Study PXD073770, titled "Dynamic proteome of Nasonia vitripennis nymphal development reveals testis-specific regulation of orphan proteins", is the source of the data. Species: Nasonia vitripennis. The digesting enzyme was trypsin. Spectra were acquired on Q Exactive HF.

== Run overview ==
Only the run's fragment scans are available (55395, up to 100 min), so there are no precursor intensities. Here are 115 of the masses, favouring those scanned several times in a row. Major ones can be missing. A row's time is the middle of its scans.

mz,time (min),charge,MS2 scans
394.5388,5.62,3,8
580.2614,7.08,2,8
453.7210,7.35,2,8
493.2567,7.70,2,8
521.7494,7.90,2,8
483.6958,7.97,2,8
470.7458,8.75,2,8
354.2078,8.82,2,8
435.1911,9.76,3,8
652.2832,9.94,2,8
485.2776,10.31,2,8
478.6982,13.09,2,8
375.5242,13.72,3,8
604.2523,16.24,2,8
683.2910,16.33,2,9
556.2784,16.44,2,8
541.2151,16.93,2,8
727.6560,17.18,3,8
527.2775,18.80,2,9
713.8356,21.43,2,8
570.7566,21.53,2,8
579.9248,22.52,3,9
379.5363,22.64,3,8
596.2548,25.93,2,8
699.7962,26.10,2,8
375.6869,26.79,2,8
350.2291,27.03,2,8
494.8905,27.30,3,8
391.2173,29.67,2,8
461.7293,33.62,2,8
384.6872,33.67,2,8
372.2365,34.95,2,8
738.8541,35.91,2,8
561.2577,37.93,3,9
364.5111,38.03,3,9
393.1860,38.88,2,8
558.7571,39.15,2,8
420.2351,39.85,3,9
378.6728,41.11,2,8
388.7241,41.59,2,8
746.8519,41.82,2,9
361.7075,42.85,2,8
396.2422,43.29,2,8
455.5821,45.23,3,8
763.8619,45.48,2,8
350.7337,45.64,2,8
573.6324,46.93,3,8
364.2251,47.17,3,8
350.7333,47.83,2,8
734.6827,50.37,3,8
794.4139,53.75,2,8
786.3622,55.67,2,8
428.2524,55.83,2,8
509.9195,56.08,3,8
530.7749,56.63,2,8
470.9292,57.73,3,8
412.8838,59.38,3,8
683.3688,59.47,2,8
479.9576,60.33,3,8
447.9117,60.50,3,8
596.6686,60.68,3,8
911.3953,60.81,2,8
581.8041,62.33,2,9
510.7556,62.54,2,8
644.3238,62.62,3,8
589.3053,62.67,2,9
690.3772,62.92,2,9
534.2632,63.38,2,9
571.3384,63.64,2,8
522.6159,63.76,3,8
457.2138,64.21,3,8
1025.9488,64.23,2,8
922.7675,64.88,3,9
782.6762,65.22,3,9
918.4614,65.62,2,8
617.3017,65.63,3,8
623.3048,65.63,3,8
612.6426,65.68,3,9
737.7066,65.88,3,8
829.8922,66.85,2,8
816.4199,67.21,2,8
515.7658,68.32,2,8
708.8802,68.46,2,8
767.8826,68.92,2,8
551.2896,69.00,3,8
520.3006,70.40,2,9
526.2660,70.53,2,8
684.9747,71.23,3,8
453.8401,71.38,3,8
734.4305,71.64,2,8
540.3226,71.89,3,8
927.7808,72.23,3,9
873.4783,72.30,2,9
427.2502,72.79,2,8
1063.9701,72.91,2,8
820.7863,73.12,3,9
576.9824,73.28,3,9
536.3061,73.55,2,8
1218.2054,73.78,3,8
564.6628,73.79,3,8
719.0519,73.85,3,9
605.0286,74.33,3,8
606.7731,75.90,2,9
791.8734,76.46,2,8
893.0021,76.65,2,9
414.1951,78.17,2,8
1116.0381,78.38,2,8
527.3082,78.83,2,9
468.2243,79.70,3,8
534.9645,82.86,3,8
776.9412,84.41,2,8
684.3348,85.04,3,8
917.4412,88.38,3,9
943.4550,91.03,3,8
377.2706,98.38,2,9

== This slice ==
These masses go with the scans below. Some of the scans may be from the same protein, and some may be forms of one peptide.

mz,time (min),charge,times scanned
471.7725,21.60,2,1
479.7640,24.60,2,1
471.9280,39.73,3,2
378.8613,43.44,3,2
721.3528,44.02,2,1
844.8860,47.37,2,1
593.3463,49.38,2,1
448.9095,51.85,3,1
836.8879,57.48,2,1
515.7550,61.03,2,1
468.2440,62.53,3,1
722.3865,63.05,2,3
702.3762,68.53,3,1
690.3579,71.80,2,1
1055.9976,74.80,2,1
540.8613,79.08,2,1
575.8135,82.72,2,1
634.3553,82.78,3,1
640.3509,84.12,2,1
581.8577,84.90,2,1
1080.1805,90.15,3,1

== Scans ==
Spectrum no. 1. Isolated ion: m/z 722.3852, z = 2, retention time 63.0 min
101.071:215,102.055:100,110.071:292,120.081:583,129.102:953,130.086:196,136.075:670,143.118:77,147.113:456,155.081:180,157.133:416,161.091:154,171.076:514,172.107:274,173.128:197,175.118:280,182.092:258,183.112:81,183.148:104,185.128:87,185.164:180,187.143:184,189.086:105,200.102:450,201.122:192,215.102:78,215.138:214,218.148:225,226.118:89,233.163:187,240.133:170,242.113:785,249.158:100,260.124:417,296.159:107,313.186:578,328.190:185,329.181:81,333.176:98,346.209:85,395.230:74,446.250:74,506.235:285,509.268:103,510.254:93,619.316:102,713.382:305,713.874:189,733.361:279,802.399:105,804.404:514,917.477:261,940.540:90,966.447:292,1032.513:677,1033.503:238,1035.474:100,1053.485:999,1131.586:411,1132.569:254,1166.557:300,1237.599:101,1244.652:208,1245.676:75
Best match: QAIVDLANIC[Carbamidomethyl]QAK (0.99)
Source protein: AAA+ ATPase domain-containing protein (A0A7M7H7B5)
Matched peaks:
147.113,y1
218.148,y2
346.209,y3
506.235,y4
619.316,y5
733.361,y6
804.404,y7
917.477,y8
1032.513,y9
1131.586,y10
1244.652,y11
200.102,b2
313.186,b3
129.102,y1-H2O
130.086,y1-NH3
201.122,y2-NH3
329.181,y3-NH3
182.092,b2-H2O
296.159,b3-NH3
395.230,b4-NH3
509.268,b5-H2O
510.254,b5-NH3
101.071,a1
172.107,a2
713.382,precursor-H2O++
713.874,precursor-NH3++

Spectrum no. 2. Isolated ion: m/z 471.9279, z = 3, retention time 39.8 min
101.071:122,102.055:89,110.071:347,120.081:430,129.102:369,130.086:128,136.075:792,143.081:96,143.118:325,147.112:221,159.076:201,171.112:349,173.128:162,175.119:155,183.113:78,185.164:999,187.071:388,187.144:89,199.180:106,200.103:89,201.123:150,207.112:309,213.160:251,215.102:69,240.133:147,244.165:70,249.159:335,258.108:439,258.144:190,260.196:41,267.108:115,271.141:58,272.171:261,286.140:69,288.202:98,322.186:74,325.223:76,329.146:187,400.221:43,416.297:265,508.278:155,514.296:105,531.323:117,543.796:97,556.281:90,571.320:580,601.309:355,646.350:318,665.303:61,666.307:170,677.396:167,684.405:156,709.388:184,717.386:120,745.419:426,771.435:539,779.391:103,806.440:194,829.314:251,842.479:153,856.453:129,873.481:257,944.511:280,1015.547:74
Best match: LVDAAAQVDDLRK (0.99)
Source protein: AAA+ ATPase domain-containing protein (A0A7M7H7B5)
Matched peaks:
147.112,y1
416.297,y3
531.323,y4
646.350,y5
745.419,y6
873.481,y7
944.511,y8
1015.547,y9
508.278,y9++
543.796,y10++
601.309,y11++
213.160,b2
129.102,y1-H2O
130.086,y1-NH3
514.296,y4-NH3
856.453,y7-NH3
185.164,a2
258.108,internal DAA
271.141,internal AAQ
286.140,internal VDA
329.146,internal DAAA
101.071,Imm-Q
Likely co-fragmented peptide: VASLGLEPR/2 at m/z 471.27, with b2 171.112, y1 175.119, b3 258.144, y2 272.171, y5 571.320, y6 684.405, y7 771.435

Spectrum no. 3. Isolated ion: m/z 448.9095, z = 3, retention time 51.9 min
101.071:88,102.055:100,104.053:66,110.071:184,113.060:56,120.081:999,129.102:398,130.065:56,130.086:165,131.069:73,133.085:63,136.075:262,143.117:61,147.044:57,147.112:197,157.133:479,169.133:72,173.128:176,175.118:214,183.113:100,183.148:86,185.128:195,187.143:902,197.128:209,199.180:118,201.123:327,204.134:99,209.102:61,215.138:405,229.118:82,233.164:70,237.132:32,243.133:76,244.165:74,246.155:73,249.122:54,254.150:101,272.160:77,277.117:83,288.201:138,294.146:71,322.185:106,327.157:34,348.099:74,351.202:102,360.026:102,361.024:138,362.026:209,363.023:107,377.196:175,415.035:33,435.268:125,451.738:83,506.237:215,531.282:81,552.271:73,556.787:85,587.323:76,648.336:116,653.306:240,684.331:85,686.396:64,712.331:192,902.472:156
Best match: TIEVSEVHVFGK (0.99)
Source protein: AAA+ ATPase domain-containing protein (A0A7M7H7B5)
Matched peaks:
147.112,y1
204.134,y2
351.202,y3
587.323,y5
686.396,y6
902.472,y8
451.738,y8++
215.138,b2
129.102,y1-H2O
130.086,y1-NH3
556.787,y10-H2O++
197.128,b2-H2O
187.143,a2
102.055,Imm-E
110.071,Imm-H
120.081,Imm-F

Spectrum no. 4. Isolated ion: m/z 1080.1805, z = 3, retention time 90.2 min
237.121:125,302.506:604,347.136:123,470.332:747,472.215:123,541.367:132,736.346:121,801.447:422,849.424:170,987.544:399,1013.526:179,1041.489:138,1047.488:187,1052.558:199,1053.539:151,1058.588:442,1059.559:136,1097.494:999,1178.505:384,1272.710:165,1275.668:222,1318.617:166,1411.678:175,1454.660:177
Best match: MSQLC[Carbamidomethyl]NYTFDVESENFTLASVMEAPLLK via the M+1 peak (0.85)
Source protein: AAA+ ATPase domain-containing protein (A0A7M7H7B5)
Matched peaks:
470.332,y4
541.367,y5
801.447,y7
987.544,y9
1058.588,y10
1272.710,y12
347.136,b3

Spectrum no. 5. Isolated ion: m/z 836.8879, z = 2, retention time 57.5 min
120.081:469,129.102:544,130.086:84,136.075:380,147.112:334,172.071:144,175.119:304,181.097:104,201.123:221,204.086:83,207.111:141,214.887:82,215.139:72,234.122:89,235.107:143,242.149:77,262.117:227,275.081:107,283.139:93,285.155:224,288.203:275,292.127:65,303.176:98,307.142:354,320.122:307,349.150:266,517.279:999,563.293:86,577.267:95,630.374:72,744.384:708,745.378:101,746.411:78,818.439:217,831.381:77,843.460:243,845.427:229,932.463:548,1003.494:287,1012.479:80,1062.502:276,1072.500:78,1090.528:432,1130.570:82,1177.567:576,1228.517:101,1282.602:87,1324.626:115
Best match: SFNFSSASTPNMVQR (0.99)
Source protein: AAA+ ATPase domain-containing protein (A0A7M7H7B5)
Matched peaks:
175.119,y1
303.176,y2
744.384,y6
845.427,y7
932.463,y8
1003.494,y9
1090.528,y10
1177.567,y11
1324.626,y12
235.107,b2
349.150,b3
207.111,a2
234.122,internal FN-CO
262.117,internal FN
120.081,Imm-F

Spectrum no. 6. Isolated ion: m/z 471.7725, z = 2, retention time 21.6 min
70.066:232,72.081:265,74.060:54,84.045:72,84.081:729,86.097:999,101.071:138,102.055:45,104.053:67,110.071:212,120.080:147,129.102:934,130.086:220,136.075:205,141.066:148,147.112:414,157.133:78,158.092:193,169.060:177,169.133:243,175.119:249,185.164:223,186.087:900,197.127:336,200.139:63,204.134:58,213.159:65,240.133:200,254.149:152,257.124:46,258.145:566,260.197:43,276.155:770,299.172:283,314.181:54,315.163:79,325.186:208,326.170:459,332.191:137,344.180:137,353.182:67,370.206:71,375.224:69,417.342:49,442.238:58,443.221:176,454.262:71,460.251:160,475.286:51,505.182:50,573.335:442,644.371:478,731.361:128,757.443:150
Best match: ANLAIQQGK (0.99)
Source protein: AAA+ ATPase domain-containing protein (A0A7M7H7B5)
Matched peaks:
147.112,y1
204.134,y2
332.191,y3
460.251,y4
573.335,y5
644.371,y6
186.087,b2
299.172,b3
370.206,b4
129.102,y1-H2O
130.086,y1-NH3
315.163,y3-NH3
442.238,y4-H2O
443.221,y4-NH3
314.181,y6-NH3++
169.060,b2-NH3
353.182,b4-NH3
158.092,a2
257.124,internal QQ
84.045,Imm-Q-NH3
84.081,Imm-K-NH3
86.097,Imm-L/I
101.071,Imm-Q

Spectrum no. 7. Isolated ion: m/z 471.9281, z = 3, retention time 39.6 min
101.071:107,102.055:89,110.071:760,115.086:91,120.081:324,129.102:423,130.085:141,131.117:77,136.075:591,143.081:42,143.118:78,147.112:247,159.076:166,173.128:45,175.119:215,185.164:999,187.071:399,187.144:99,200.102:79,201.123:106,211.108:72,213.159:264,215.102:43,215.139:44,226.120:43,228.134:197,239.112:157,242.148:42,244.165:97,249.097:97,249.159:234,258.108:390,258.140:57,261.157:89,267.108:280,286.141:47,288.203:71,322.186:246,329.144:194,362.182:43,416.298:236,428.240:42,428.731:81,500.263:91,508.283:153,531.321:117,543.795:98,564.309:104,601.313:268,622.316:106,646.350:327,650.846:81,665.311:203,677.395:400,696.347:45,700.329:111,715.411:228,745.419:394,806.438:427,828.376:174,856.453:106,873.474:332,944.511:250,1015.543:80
Same precursor as scan 2 and at about the same time. The peaks in common include that scan's y5, y6, y7, y8, y9, y9++, y10++ and y11++.
Best match: LVDAAAQVDDLRK (0.99)
Source protein: AAA+ ATPase domain-containing protein (A0A7M7H7B5)
Matched peaks:
147.112,y1
416.298,y3
531.321,y4
646.350,y5
745.419,y6
873.474,y7
944.511,y8
1015.543,y9
508.283,y9++
543.795,y10++
601.313,y11++
650.846,y12++
213.159,b2
129.102,y1-H2O
130.085,y1-NH3
856.453,y7-NH3
428.240,y7-H2O++
428.731,y7-NH3++
185.164,a2
258.108,internal DAA
286.141,internal VDA
329.144,internal DAAA
101.071,Imm-Q
Likely co-fragmented peptide: HELIEFR/2 at m/z 472.25, with y1 175.119, b2 267.108, y2 322.186, y4 564.309, b5 622.316, y5 677.395, y6 806.438

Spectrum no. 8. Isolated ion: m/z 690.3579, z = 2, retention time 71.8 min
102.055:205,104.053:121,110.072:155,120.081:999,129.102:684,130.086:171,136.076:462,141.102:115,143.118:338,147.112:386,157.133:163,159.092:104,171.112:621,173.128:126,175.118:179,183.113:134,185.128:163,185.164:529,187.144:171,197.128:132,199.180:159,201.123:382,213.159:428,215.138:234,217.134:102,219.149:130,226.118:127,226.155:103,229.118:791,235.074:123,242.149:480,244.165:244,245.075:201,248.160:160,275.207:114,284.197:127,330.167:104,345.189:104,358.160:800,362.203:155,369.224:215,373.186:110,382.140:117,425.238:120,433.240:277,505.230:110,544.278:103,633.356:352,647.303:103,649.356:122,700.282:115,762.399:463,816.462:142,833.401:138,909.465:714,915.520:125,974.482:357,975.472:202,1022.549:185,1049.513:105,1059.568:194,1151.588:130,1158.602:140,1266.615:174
Best match: IDELFESIANTK (0.99)
Source protein: AAA+ ATPase domain-containing protein (A0A7M7H7B5)
Matched peaks:
147.112,y1
248.160,y2
362.203,y3
433.240,y4
633.356,y6
762.399,y7
909.465,y8
1022.549,y9
1151.588,y10
1266.615,y11
229.118,b2
358.160,b3
129.102,y1-H2O
130.086,y1-NH3
373.186,y7-NH3++
201.123,a2
330.167,a3
157.133,internal IA-CO
185.128,internal IA
245.075,internal DE
505.230,internal DELF
102.055,Imm-E
120.081,Imm-F

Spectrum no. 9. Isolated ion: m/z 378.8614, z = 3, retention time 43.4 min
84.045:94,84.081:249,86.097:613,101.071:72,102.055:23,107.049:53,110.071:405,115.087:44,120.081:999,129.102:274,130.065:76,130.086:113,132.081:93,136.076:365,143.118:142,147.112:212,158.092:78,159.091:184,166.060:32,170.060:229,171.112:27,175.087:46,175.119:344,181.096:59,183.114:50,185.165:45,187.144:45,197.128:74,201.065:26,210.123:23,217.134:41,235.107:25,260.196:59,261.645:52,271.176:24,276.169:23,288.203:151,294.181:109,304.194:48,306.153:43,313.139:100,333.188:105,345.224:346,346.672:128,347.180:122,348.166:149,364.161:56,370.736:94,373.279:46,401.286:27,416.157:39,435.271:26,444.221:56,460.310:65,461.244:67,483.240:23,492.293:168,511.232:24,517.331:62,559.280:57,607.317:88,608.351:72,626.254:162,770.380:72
Best match: QVHYDFGLR (0.99)
Source protein: AAA+ ATPase domain-containing protein (A0A7M7H7B5)
Matched peaks:
175.119,y1
288.203,y2
345.224,y3
492.293,y4
607.317,y5
770.380,y6
158.092,y1-NH3
271.176,y2-NH3
210.123,b2-H2O
347.180,b3-H2O
348.166,b3-NH3
511.232,b4-NH3
626.254,b5-NH3
313.139,b5-H2O++
101.071,a1
143.118,internal GL-CO
171.112,internal GL
416.157,internal HYD
84.045,Imm-Q-NH3
86.097,Imm-L/I
110.071,Imm-H
120.081,Imm-F
136.076,Imm-Y

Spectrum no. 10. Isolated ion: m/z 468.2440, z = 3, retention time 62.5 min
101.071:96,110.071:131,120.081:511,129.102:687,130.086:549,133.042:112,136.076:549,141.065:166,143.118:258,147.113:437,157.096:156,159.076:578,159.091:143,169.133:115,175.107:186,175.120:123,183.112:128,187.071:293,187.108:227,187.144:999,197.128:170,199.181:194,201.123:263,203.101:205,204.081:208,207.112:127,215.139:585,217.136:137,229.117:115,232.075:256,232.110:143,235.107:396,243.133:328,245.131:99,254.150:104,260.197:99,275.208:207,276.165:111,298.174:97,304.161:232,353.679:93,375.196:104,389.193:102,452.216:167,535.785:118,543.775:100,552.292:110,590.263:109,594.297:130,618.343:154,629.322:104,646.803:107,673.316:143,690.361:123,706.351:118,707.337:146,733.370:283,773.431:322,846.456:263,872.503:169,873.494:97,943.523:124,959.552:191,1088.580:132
Best match: DALC[Carbamidomethyl]AVSAHFLAK (0.99)
Source protein: AAA+ ATPase domain-containing protein (A0A7M7H7B5)
Matched peaks:
147.113,y1
773.431,y7
872.503,y8
943.523,y9
552.292,y10++
187.071,b2
129.102,y1-H2O
130.086,y1-NH3
201.123,y2-NH3
543.775,y10-NH3++
159.076,a2
110.071,Imm-H
120.081,Imm-F
133.042,Imm-C(cam)
Likely co-fragmented peptide: TTIEILDDLDKK/3 at m/z 468.59, with b2 203.101, y2 275.208, y5 618.343, y6 733.370, y7 846.456, y9 1088.580

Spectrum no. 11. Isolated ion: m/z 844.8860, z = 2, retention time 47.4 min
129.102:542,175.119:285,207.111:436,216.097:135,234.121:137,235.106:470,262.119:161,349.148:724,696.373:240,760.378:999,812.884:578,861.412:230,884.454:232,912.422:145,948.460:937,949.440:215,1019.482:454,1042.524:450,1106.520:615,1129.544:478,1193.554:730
Compared with scan 5, the neutral mass is about 16.00 Da heavier. The peaks in common include scan 5's b2, b3 and y1. Shifted by that mass: that scan's y6 to 760.378, y7 to 861.412, y8 to 948.460, y9 to 1019.482, y10 to 1106.520.
Best match: SFNFSSASTPNM[Oxidation]VQR (0.99)
Source protein: AAA+ ATPase domain-containing protein (A0A7M7H7B5)
Matched peaks:
175.119,y1
760.378,y6
861.412,y7
948.460,y8
1019.482,y9
1106.520,y10
1193.554,y11
235.106,b2
349.148,b3
696.373,y6-CH4SO
884.454,y8-CH4SO
1042.524,y10-CH4SO
207.111,a2
812.884,precursor-CH4SO++
234.121,internal FN-CO
262.119,internal FN

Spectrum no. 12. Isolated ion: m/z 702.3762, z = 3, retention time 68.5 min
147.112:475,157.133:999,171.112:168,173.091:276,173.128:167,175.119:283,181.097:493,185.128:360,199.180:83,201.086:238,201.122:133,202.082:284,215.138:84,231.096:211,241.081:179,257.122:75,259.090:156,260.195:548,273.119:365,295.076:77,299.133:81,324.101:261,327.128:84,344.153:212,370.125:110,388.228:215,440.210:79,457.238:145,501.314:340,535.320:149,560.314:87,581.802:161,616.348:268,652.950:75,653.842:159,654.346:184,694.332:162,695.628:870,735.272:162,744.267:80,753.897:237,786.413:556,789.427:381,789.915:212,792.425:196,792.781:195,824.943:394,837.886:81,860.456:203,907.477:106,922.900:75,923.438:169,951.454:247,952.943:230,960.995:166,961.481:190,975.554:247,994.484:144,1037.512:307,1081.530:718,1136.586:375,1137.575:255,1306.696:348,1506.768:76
Best match: AISNAAASLGIVNHPEWNLK (0.99)
Source protein: AAA+ ATPase domain-containing protein (A0A7M7H7B5)
Matched peaks:
147.112,y1
260.195,y2
560.314,y4
786.413,y6
1037.512,y8
1136.586,y9
1306.696,y11
653.842,y11++
753.897,y13++
789.427,y14++
824.943,y15++
860.456,y16++
960.995,y18++
185.128,b2
457.238,b5
440.210,b5-NH3
157.133,a2
257.122,internal NAA
273.119,internal SNA
344.153,internal SNAA
654.346,y11++ M+1

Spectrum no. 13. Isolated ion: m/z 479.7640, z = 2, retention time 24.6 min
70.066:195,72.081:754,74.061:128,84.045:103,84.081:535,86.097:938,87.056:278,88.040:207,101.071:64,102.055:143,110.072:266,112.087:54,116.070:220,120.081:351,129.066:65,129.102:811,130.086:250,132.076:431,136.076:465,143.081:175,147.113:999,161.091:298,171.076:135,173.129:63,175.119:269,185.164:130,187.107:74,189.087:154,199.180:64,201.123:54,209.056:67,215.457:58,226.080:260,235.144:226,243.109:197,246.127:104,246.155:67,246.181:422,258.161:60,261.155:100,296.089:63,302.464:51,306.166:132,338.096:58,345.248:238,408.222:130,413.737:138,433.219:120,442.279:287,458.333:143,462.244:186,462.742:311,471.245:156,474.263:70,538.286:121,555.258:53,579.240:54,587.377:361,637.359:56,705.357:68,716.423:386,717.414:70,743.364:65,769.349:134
Best match: NQEEIVVK (0.99)
Source protein: AAA+ ATPase domain-containing protein (A0A7M7H7B5)
Matched peaks:
147.113,y1
246.181,y2
345.248,y3
458.333,y4
587.377,y5
716.423,y6
243.109,b2
129.102,y1-H2O
130.086,y1-NH3
413.737,y7-H2O++
226.080,b2-NH3
87.056,a1
471.245,precursor-NH3++
72.081,Imm-V
84.045,Imm-E-H2O
84.081,Imm-K-NH3
86.097,Imm-L/I
101.071,Imm-Q
102.055,Imm-E

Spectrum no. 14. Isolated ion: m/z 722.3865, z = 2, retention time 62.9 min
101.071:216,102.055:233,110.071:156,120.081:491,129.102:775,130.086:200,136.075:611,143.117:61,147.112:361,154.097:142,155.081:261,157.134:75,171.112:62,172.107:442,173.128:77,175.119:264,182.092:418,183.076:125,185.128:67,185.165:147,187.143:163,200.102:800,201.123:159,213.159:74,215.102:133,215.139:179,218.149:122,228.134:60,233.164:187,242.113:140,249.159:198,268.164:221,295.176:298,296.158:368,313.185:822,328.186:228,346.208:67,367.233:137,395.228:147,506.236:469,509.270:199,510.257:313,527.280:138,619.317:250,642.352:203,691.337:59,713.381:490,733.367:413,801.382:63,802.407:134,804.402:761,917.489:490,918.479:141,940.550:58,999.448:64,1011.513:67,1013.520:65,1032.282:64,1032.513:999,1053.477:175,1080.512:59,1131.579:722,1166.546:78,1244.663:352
Same precursor as scan 1 and at about the same time. The peaks in common include scan 1's y4, y5, y6, y7, y8, y9, y10 and y11.
Best match: QAIVDLANIC[Carbamidomethyl]QAK (0.99)
Source protein: AAA+ ATPase domain-containing protein (A0A7M7H7B5)
Matched peaks:
147.112,y1
218.149,y2
346.208,y3
506.236,y4
619.317,y5
733.367,y6
804.402,y7
917.489,y8
1032.513,y9
1131.579,y10
1244.663,y11
200.102,b2
313.185,b3
527.280,b5
129.102,y1-H2O
130.086,y1-NH3
201.123,y2-NH3
182.092,b2-H2O
183.076,b2-NH3
295.176,b3-H2O
296.158,b3-NH3
395.228,b4-NH3
509.270,b5-H2O
510.257,b5-NH3
101.071,a1
172.107,a2
713.381,precursor-H2O++
157.134,internal AI-CO
185.128,internal AI
185.165,internal IV-CO
213.159,internal IV
215.102,internal VD
228.134,internal NI
328.186,internal IVD

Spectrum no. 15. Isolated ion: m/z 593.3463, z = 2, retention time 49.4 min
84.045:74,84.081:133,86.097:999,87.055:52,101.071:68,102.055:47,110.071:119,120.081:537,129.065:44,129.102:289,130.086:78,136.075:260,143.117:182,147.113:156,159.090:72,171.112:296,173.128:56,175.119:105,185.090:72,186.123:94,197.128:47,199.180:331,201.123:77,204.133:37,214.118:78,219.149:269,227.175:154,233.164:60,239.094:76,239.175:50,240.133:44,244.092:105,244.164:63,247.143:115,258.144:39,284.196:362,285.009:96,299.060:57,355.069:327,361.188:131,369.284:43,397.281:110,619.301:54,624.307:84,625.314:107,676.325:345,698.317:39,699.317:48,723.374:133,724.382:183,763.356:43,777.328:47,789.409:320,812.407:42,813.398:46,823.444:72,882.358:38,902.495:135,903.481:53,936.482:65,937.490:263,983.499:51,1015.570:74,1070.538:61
Best match: AVLLIGEQGTGK (0.99)
Source protein: AAA+ ATPase domain-containing protein (A0A7M7H7B5)
Matched peaks:
147.113,y1
204.133,y2
619.301,y6
676.325,y7
789.409,y8
902.495,y9
1015.570,y10
171.112,b2
284.196,b3
397.281,b4
129.102,y1-H2O
130.086,y1-NH3
186.123,y2-H2O
143.117,a2
369.284,a4
84.045,Imm-E-H2O
84.081,Imm-K-NH3
86.097,Imm-L/I
101.071,Imm-Q
102.055,Imm-E
Likely co-fragmented peptide: FVNVVQTYGR/2 at m/z 591.82, with y1 175.119, b2 247.143, b3 361.188, y5 624.307, y6 723.374, y8 936.482

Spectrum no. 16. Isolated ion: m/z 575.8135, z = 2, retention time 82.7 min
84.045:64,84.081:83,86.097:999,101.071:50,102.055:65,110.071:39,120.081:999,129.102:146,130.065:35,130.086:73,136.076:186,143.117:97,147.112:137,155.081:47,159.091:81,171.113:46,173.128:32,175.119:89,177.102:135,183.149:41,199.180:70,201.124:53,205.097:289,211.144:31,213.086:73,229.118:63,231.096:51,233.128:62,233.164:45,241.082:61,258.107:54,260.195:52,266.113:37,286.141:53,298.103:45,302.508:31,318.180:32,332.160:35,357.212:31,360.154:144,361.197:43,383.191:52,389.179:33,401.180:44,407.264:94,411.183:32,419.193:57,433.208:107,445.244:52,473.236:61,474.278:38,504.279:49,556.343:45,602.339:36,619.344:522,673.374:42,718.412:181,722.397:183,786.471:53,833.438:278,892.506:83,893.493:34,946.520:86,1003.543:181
Best match: FGLDVPDFIK (0.99)
Source protein: AAA+ ATPase domain-containing protein (A0A7M7H7B5)
Matched peaks:
147.112,y1
260.195,y2
407.264,y3
619.344,y5
718.412,y6
833.438,y7
946.520,y8
1003.543,y9
205.097,b2
318.180,b3
433.208,b4
129.102,y1-H2O
130.086,y1-NH3
504.279,y4-H2O
177.102,a2
143.117,internal GL-CO
171.113,internal GL
201.124,internal LD-CO
213.086,internal PD
229.118,internal LD
286.141,internal GLD
360.154,internal PDF
473.236,internal PDFI
84.081,Imm-K-NH3
86.097,Imm-L/I
120.081,Imm-F

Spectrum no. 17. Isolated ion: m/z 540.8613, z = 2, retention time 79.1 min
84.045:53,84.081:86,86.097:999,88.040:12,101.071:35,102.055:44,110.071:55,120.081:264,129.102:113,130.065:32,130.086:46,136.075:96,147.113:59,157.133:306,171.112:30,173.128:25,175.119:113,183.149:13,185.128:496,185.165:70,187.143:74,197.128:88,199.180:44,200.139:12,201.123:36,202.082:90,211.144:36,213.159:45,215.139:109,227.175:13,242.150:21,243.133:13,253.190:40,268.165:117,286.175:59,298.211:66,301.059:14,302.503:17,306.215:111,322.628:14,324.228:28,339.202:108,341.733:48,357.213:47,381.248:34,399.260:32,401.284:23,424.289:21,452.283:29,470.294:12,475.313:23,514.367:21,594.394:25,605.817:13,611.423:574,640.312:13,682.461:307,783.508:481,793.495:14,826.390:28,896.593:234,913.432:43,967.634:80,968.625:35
Best match: LALTAPILLR (0.99)
Source protein: AAA+ ATPase domain-containing protein (A0A7M7H7B5)
Matched peaks:
175.119,y1
401.284,y3
514.367,y4
611.423,y5
306.215,y5++
682.461,y6
341.733,y6++
783.508,y7
896.593,y8
967.634,y9
185.128,b2
298.211,b3
399.260,b4
470.294,b5
594.394,y5-NH3
475.313,y9-H2O++
381.248,b4-H2O
452.283,b5-H2O
157.133,a2
183.149,internal PI-CO
187.143,internal LT-CO
197.128,internal LT-H2O
199.180,internal IL-CO
211.144,internal PI
215.139,internal LT
227.175,internal IL
268.165,internal ALT-H2O
286.175,internal ALT
324.228,internal PIL
357.213,internal ALTA
86.097,Imm-L/I

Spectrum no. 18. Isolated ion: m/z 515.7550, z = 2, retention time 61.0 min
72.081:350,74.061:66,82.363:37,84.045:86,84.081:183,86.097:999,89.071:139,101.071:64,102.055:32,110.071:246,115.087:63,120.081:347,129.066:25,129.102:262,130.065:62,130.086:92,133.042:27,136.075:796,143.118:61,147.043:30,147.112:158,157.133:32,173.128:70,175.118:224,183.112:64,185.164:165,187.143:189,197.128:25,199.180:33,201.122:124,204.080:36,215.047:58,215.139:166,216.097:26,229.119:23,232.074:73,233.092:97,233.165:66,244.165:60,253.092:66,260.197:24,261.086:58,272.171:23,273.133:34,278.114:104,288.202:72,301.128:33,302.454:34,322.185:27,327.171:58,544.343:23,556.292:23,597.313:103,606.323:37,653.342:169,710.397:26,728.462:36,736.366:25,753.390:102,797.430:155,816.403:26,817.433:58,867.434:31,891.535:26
Best match: YNFTNMLK (0.99)
Source protein: AAA+ ATPase domain-containing protein (A0A7M7H7B5)
Matched peaks:
147.112,y1
260.197,y2
606.323,y5
753.390,y6
867.434,y7
278.114,b2
129.102,y1-H2O
130.086,y1-NH3
736.366,y6-NH3
261.086,b2-NH3
74.061,Imm-T
84.081,Imm-K-NH3
86.097,Imm-L/I
120.081,Imm-F
136.075,Imm-Y

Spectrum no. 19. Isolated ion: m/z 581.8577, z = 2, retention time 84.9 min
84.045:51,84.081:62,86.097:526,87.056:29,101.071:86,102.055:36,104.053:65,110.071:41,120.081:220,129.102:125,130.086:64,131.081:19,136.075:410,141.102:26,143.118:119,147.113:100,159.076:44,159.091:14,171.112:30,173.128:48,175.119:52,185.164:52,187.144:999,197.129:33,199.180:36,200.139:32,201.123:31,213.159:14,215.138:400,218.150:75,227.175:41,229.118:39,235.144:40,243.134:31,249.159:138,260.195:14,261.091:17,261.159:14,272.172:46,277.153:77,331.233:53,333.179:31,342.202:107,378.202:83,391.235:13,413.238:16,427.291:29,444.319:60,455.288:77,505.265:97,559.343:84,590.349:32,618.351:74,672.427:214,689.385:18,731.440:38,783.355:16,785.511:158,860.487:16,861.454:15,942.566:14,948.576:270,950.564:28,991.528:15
Best match: TLYLIDLIAK (0.99)
Source protein: AAA+ ATPase domain-containing protein (A0A7M7H7B5)
Matched peaks:
147.113,y1
218.150,y2
331.233,y3
444.319,y4
559.343,y5
672.427,y6
785.511,y7
948.576,y8
215.138,b2
378.202,b3
129.102,y1-H2O
130.086,y1-NH3
200.139,y2-H2O
201.123,y2-NH3
427.291,y4-NH3
197.129,b2-H2O
187.144,a2
199.180,internal LI-CO
227.175,internal LI
229.118,internal ID
249.159,internal LY-CO
277.153,internal LY
342.202,internal LID
413.238,internal DLIA
455.288,internal LIDL
505.265,internal YLID
84.081,Imm-K-NH3
86.097,Imm-L/I
136.075,Imm-Y

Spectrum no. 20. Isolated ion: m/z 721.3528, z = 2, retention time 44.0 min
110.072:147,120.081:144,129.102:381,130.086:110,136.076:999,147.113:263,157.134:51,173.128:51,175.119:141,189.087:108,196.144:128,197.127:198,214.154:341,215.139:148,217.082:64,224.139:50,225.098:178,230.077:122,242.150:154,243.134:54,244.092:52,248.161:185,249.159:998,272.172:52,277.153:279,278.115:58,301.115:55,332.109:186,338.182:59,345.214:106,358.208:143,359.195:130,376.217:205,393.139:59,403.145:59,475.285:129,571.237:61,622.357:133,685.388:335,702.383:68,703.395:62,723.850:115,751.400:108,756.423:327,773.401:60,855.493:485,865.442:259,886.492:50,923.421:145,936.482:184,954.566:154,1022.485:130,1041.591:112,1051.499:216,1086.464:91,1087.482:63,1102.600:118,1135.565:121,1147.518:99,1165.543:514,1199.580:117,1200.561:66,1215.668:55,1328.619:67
Best match: IYNDANEFVQTK (0.99)
Source protein: AAA+ ATPase domain-containing protein (A0A7M7H7B5)
Matched peaks:
147.113,y1
248.161,y2
376.217,y3
475.285,y4
622.357,y5
751.400,y6
865.442,y7
936.482,y8
1051.499,y9
1165.543,y10
1328.619,y11
277.153,b2
129.102,y1-H2O
130.086,y1-NH3
358.208,y3-H2O
359.195,y3-NH3
1147.518,y10-H2O
249.159,a2
230.077,internal ND
244.092,internal NE
278.115,internal YN
301.115,internal NDA
393.139,internal YND
120.081,Imm-F
136.076,Imm-Y

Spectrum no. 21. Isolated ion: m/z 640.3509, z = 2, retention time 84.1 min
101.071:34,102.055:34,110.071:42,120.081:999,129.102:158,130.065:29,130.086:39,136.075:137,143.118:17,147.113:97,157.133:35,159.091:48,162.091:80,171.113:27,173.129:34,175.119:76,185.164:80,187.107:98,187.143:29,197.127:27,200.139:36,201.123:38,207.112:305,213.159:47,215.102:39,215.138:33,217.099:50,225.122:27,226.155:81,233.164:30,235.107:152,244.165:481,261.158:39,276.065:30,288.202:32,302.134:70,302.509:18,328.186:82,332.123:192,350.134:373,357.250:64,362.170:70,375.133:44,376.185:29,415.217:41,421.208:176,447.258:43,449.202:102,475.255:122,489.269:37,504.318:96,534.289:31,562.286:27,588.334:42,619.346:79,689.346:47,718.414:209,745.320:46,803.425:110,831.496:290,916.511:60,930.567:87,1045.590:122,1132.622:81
Best match: FSDVIVDFLPK (0.99)
Source protein: AAA+ ATPase domain-containing protein (A0A7M7H7B5)
Matched peaks:
147.113,y1
244.165,y2
357.250,y3
504.318,y4
619.346,y5
718.414,y6
831.496,y7
930.567,y8
1045.590,y9
1132.622,y10
235.107,b2
350.134,b3
449.202,b4
562.286,b5
129.102,y1-H2O
130.086,y1-NH3
226.155,y2-H2O
217.099,b2-H2O
332.123,b3-H2O
207.112,a2
421.208,a4
534.289,a5
185.164,internal VI-CO
187.107,internal DV-CO
213.159,internal VI
215.102,internal DV
233.164,internal FL-CO
261.158,internal FL
302.134,internal SDV
328.186,internal DVI
362.170,internal VDF
376.185,internal DFL
415.217,internal SDVI
475.255,internal IVDF
120.081,Imm-F
Likely co-fragmented peptide: C[Carbamidomethyl]DVIEQIM[Oxidation]IGEDTILR/3 at m/z 640.99, with y1 175.119, b2 276.065, y2 288.202, b3 375.133, b6 745.320, y7 803.425, y8 916.511

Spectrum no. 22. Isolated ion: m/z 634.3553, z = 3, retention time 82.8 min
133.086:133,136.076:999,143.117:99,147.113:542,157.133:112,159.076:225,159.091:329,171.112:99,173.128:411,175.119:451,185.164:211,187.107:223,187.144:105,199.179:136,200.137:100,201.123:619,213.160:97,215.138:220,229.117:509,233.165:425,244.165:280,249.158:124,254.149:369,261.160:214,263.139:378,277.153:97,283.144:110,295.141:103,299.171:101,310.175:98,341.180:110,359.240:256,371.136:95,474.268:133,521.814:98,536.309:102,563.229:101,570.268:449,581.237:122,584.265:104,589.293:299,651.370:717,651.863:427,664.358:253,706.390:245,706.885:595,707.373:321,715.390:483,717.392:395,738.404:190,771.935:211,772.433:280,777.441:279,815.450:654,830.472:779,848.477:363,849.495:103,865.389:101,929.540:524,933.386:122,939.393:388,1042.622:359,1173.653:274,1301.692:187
Best match: GTLSLQGAMLVLKDDIAR (0.99)
Source protein: AAA+ ATPase domain-containing protein (A0A7M7H7B5)
Matched peaks:
175.119,y1
359.240,y3
474.268,y4
589.293,y5
717.392,y6
830.472,y7
929.540,y8
1042.622,y9
521.814,y9++
1173.653,y10
651.370,y12++
715.390,y13++
771.935,y14++
815.450,y15++
159.076,b2
706.390,y13-H2O++
706.885,y13-NH3++
254.149,b3-H2O
341.180,b4-H2O
244.165,a3
173.128,internal LS-CO
185.164,internal LV-CO
187.144,internal TL-CO
201.123,internal LS
213.160,internal LV
215.138,internal TL
229.117,internal DI
299.171,internal LQG
772.433,y14++ M+1

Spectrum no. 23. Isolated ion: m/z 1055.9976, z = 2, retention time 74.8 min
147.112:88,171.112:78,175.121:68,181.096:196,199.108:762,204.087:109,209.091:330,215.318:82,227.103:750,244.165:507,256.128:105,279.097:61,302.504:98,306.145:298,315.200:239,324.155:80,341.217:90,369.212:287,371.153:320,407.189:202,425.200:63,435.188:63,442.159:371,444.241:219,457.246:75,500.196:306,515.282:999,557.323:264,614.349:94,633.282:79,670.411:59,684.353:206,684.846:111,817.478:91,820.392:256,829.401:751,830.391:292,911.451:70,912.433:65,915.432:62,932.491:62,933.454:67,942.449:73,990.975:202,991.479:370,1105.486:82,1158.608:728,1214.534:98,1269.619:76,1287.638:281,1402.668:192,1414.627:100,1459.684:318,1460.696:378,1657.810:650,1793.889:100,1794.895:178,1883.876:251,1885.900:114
Best match: EPPEPTGDEPEDFIIEAPK via the M+1 peak (0.99)
Source protein: AAA+ ATPase domain-containing protein (A0A7M7H7B5)
Matched peaks:
147.112,y1
244.165,y2
315.200,y3
444.241,y4
557.323,y5
670.411,y6
817.478,y7
932.491,y8
1158.608,y10
1287.638,y11
1402.668,y12
1459.684,y13
1657.810,y15
829.401,y15++
1883.876,y17
942.449,y17++
990.975,y18++
227.103,b2
324.155,b3
1269.619,y11-H2O
820.392,y15-H2O++
933.454,y17-H2O++
209.091,b2-H2O
306.145,b3-H2O
435.188,b4-H2O
633.282,b6-H2O
199.108,a2
256.128,internal PTG
371.153,internal PTGD
425.200,internal PEPT
500.196,internal PTGDE
991.479,y18++ M+1
1460.696,y13 M+1

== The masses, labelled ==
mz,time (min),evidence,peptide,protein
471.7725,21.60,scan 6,ANLAIQQGK,AAA+ ATPase domain-containing protein (A0A7M7H7B5)
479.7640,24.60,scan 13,NQEEIVVK,AAA+ ATPase domain-containing protein (A0A7M7H7B5)
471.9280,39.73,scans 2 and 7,LVDAAAQVDDLRK,AAA+ ATPase domain-containing protein (A0A7M7H7B5)
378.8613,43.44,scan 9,QVHYDFGLR,AAA+ ATPase domain-containing protein (A0A7M7H7B5)
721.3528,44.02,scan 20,IYNDANEFVQTK,AAA+ ATPase domain-containing protein (A0A7M7H7B5)
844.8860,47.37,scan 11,SFNFSSASTPNM[Oxidation]VQR,AAA+ ATPase domain-containing protein (A0A7M7H7B5)
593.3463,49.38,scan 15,AVLLIGEQGTGK,AAA+ ATPase domain-containing protein (A0A7M7H7B5)
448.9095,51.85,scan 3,TIEVSEVHVFGK,AAA+ ATPase domain-containing protein (A0A7M7H7B5)
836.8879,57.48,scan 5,SFNFSSASTPNMVQR,AAA+ ATPase domain-containing protein (A0A7M7H7B5)
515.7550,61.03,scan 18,YNFTNMLK,AAA+ ATPase domain-containing protein (A0A7M7H7B5)
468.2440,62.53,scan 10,DALC[Carbamidomethyl]AVSAHFLAK,AAA+ ATPase domain-containing protein (A0A7M7H7B5)
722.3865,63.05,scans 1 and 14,QAIVDLANIC[Carbamidomethyl]QAK,AAA+ ATPase domain-containing protein (A0A7M7H7B5)
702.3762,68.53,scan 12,AISNAAASLGIVNHPEWNLK,AAA+ ATPase domain-containing protein (A0A7M7H7B5)
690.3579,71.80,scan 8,IDELFESIANTK,AAA+ ATPase domain-containing protein (A0A7M7H7B5)
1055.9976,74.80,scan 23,EPPEPTGDEPEDFIIEAPK via the M+1 peak,AAA+ ATPase domain-containing protein (A0A7M7H7B5)
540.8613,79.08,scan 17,LALTAPILLR,AAA+ ATPase domain-containing protein (A0A7M7H7B5)
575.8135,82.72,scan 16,FGLDVPDFIK,AAA+ ATPase domain-containing protein (A0A7M7H7B5)
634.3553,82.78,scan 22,GTLSLQGAMLVLKDDIAR,AAA+ ATPase domain-containing protein (A0A7M7H7B5)
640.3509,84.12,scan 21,FSDVIVDFLPK,AAA+ ATPase domain-containing protein (A0A7M7H7B5)
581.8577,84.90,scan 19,TLYLIDLIAK,AAA+ ATPase domain-containing protein (A0A7M7H7B5)
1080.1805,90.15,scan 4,MSQLC[Carbamidomethyl]NYTFDVESENFTLASVMEAPLLK via the M+1 peak,AAA+ ATPase domain-containing protein (A0A7M7H7B5)

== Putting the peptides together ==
- Scans 1, 2, 3, 4, 5, 6, 7, 8, 9, 10, 11, 12, 13, 14, 15, 16, 17, 18, 19, 20, 21, 22 and 23: 20 peptides of AAA+ ATPase domain-containing protein (A0A7M7H7B5). These scans cover residues 273-284, 502-511, 539-548, 640-651, 881-898, 1066-1073, 1261-1288, 1910-1918, 1987-2006, 2193-2204, 2332-2341, 2345-2356, 2376-2390, 2514-2524, 2634-2652, 2877-2889, 2967-2979, 2984-2991, 3185-3193 and 3230-3242 of its 4383 residues.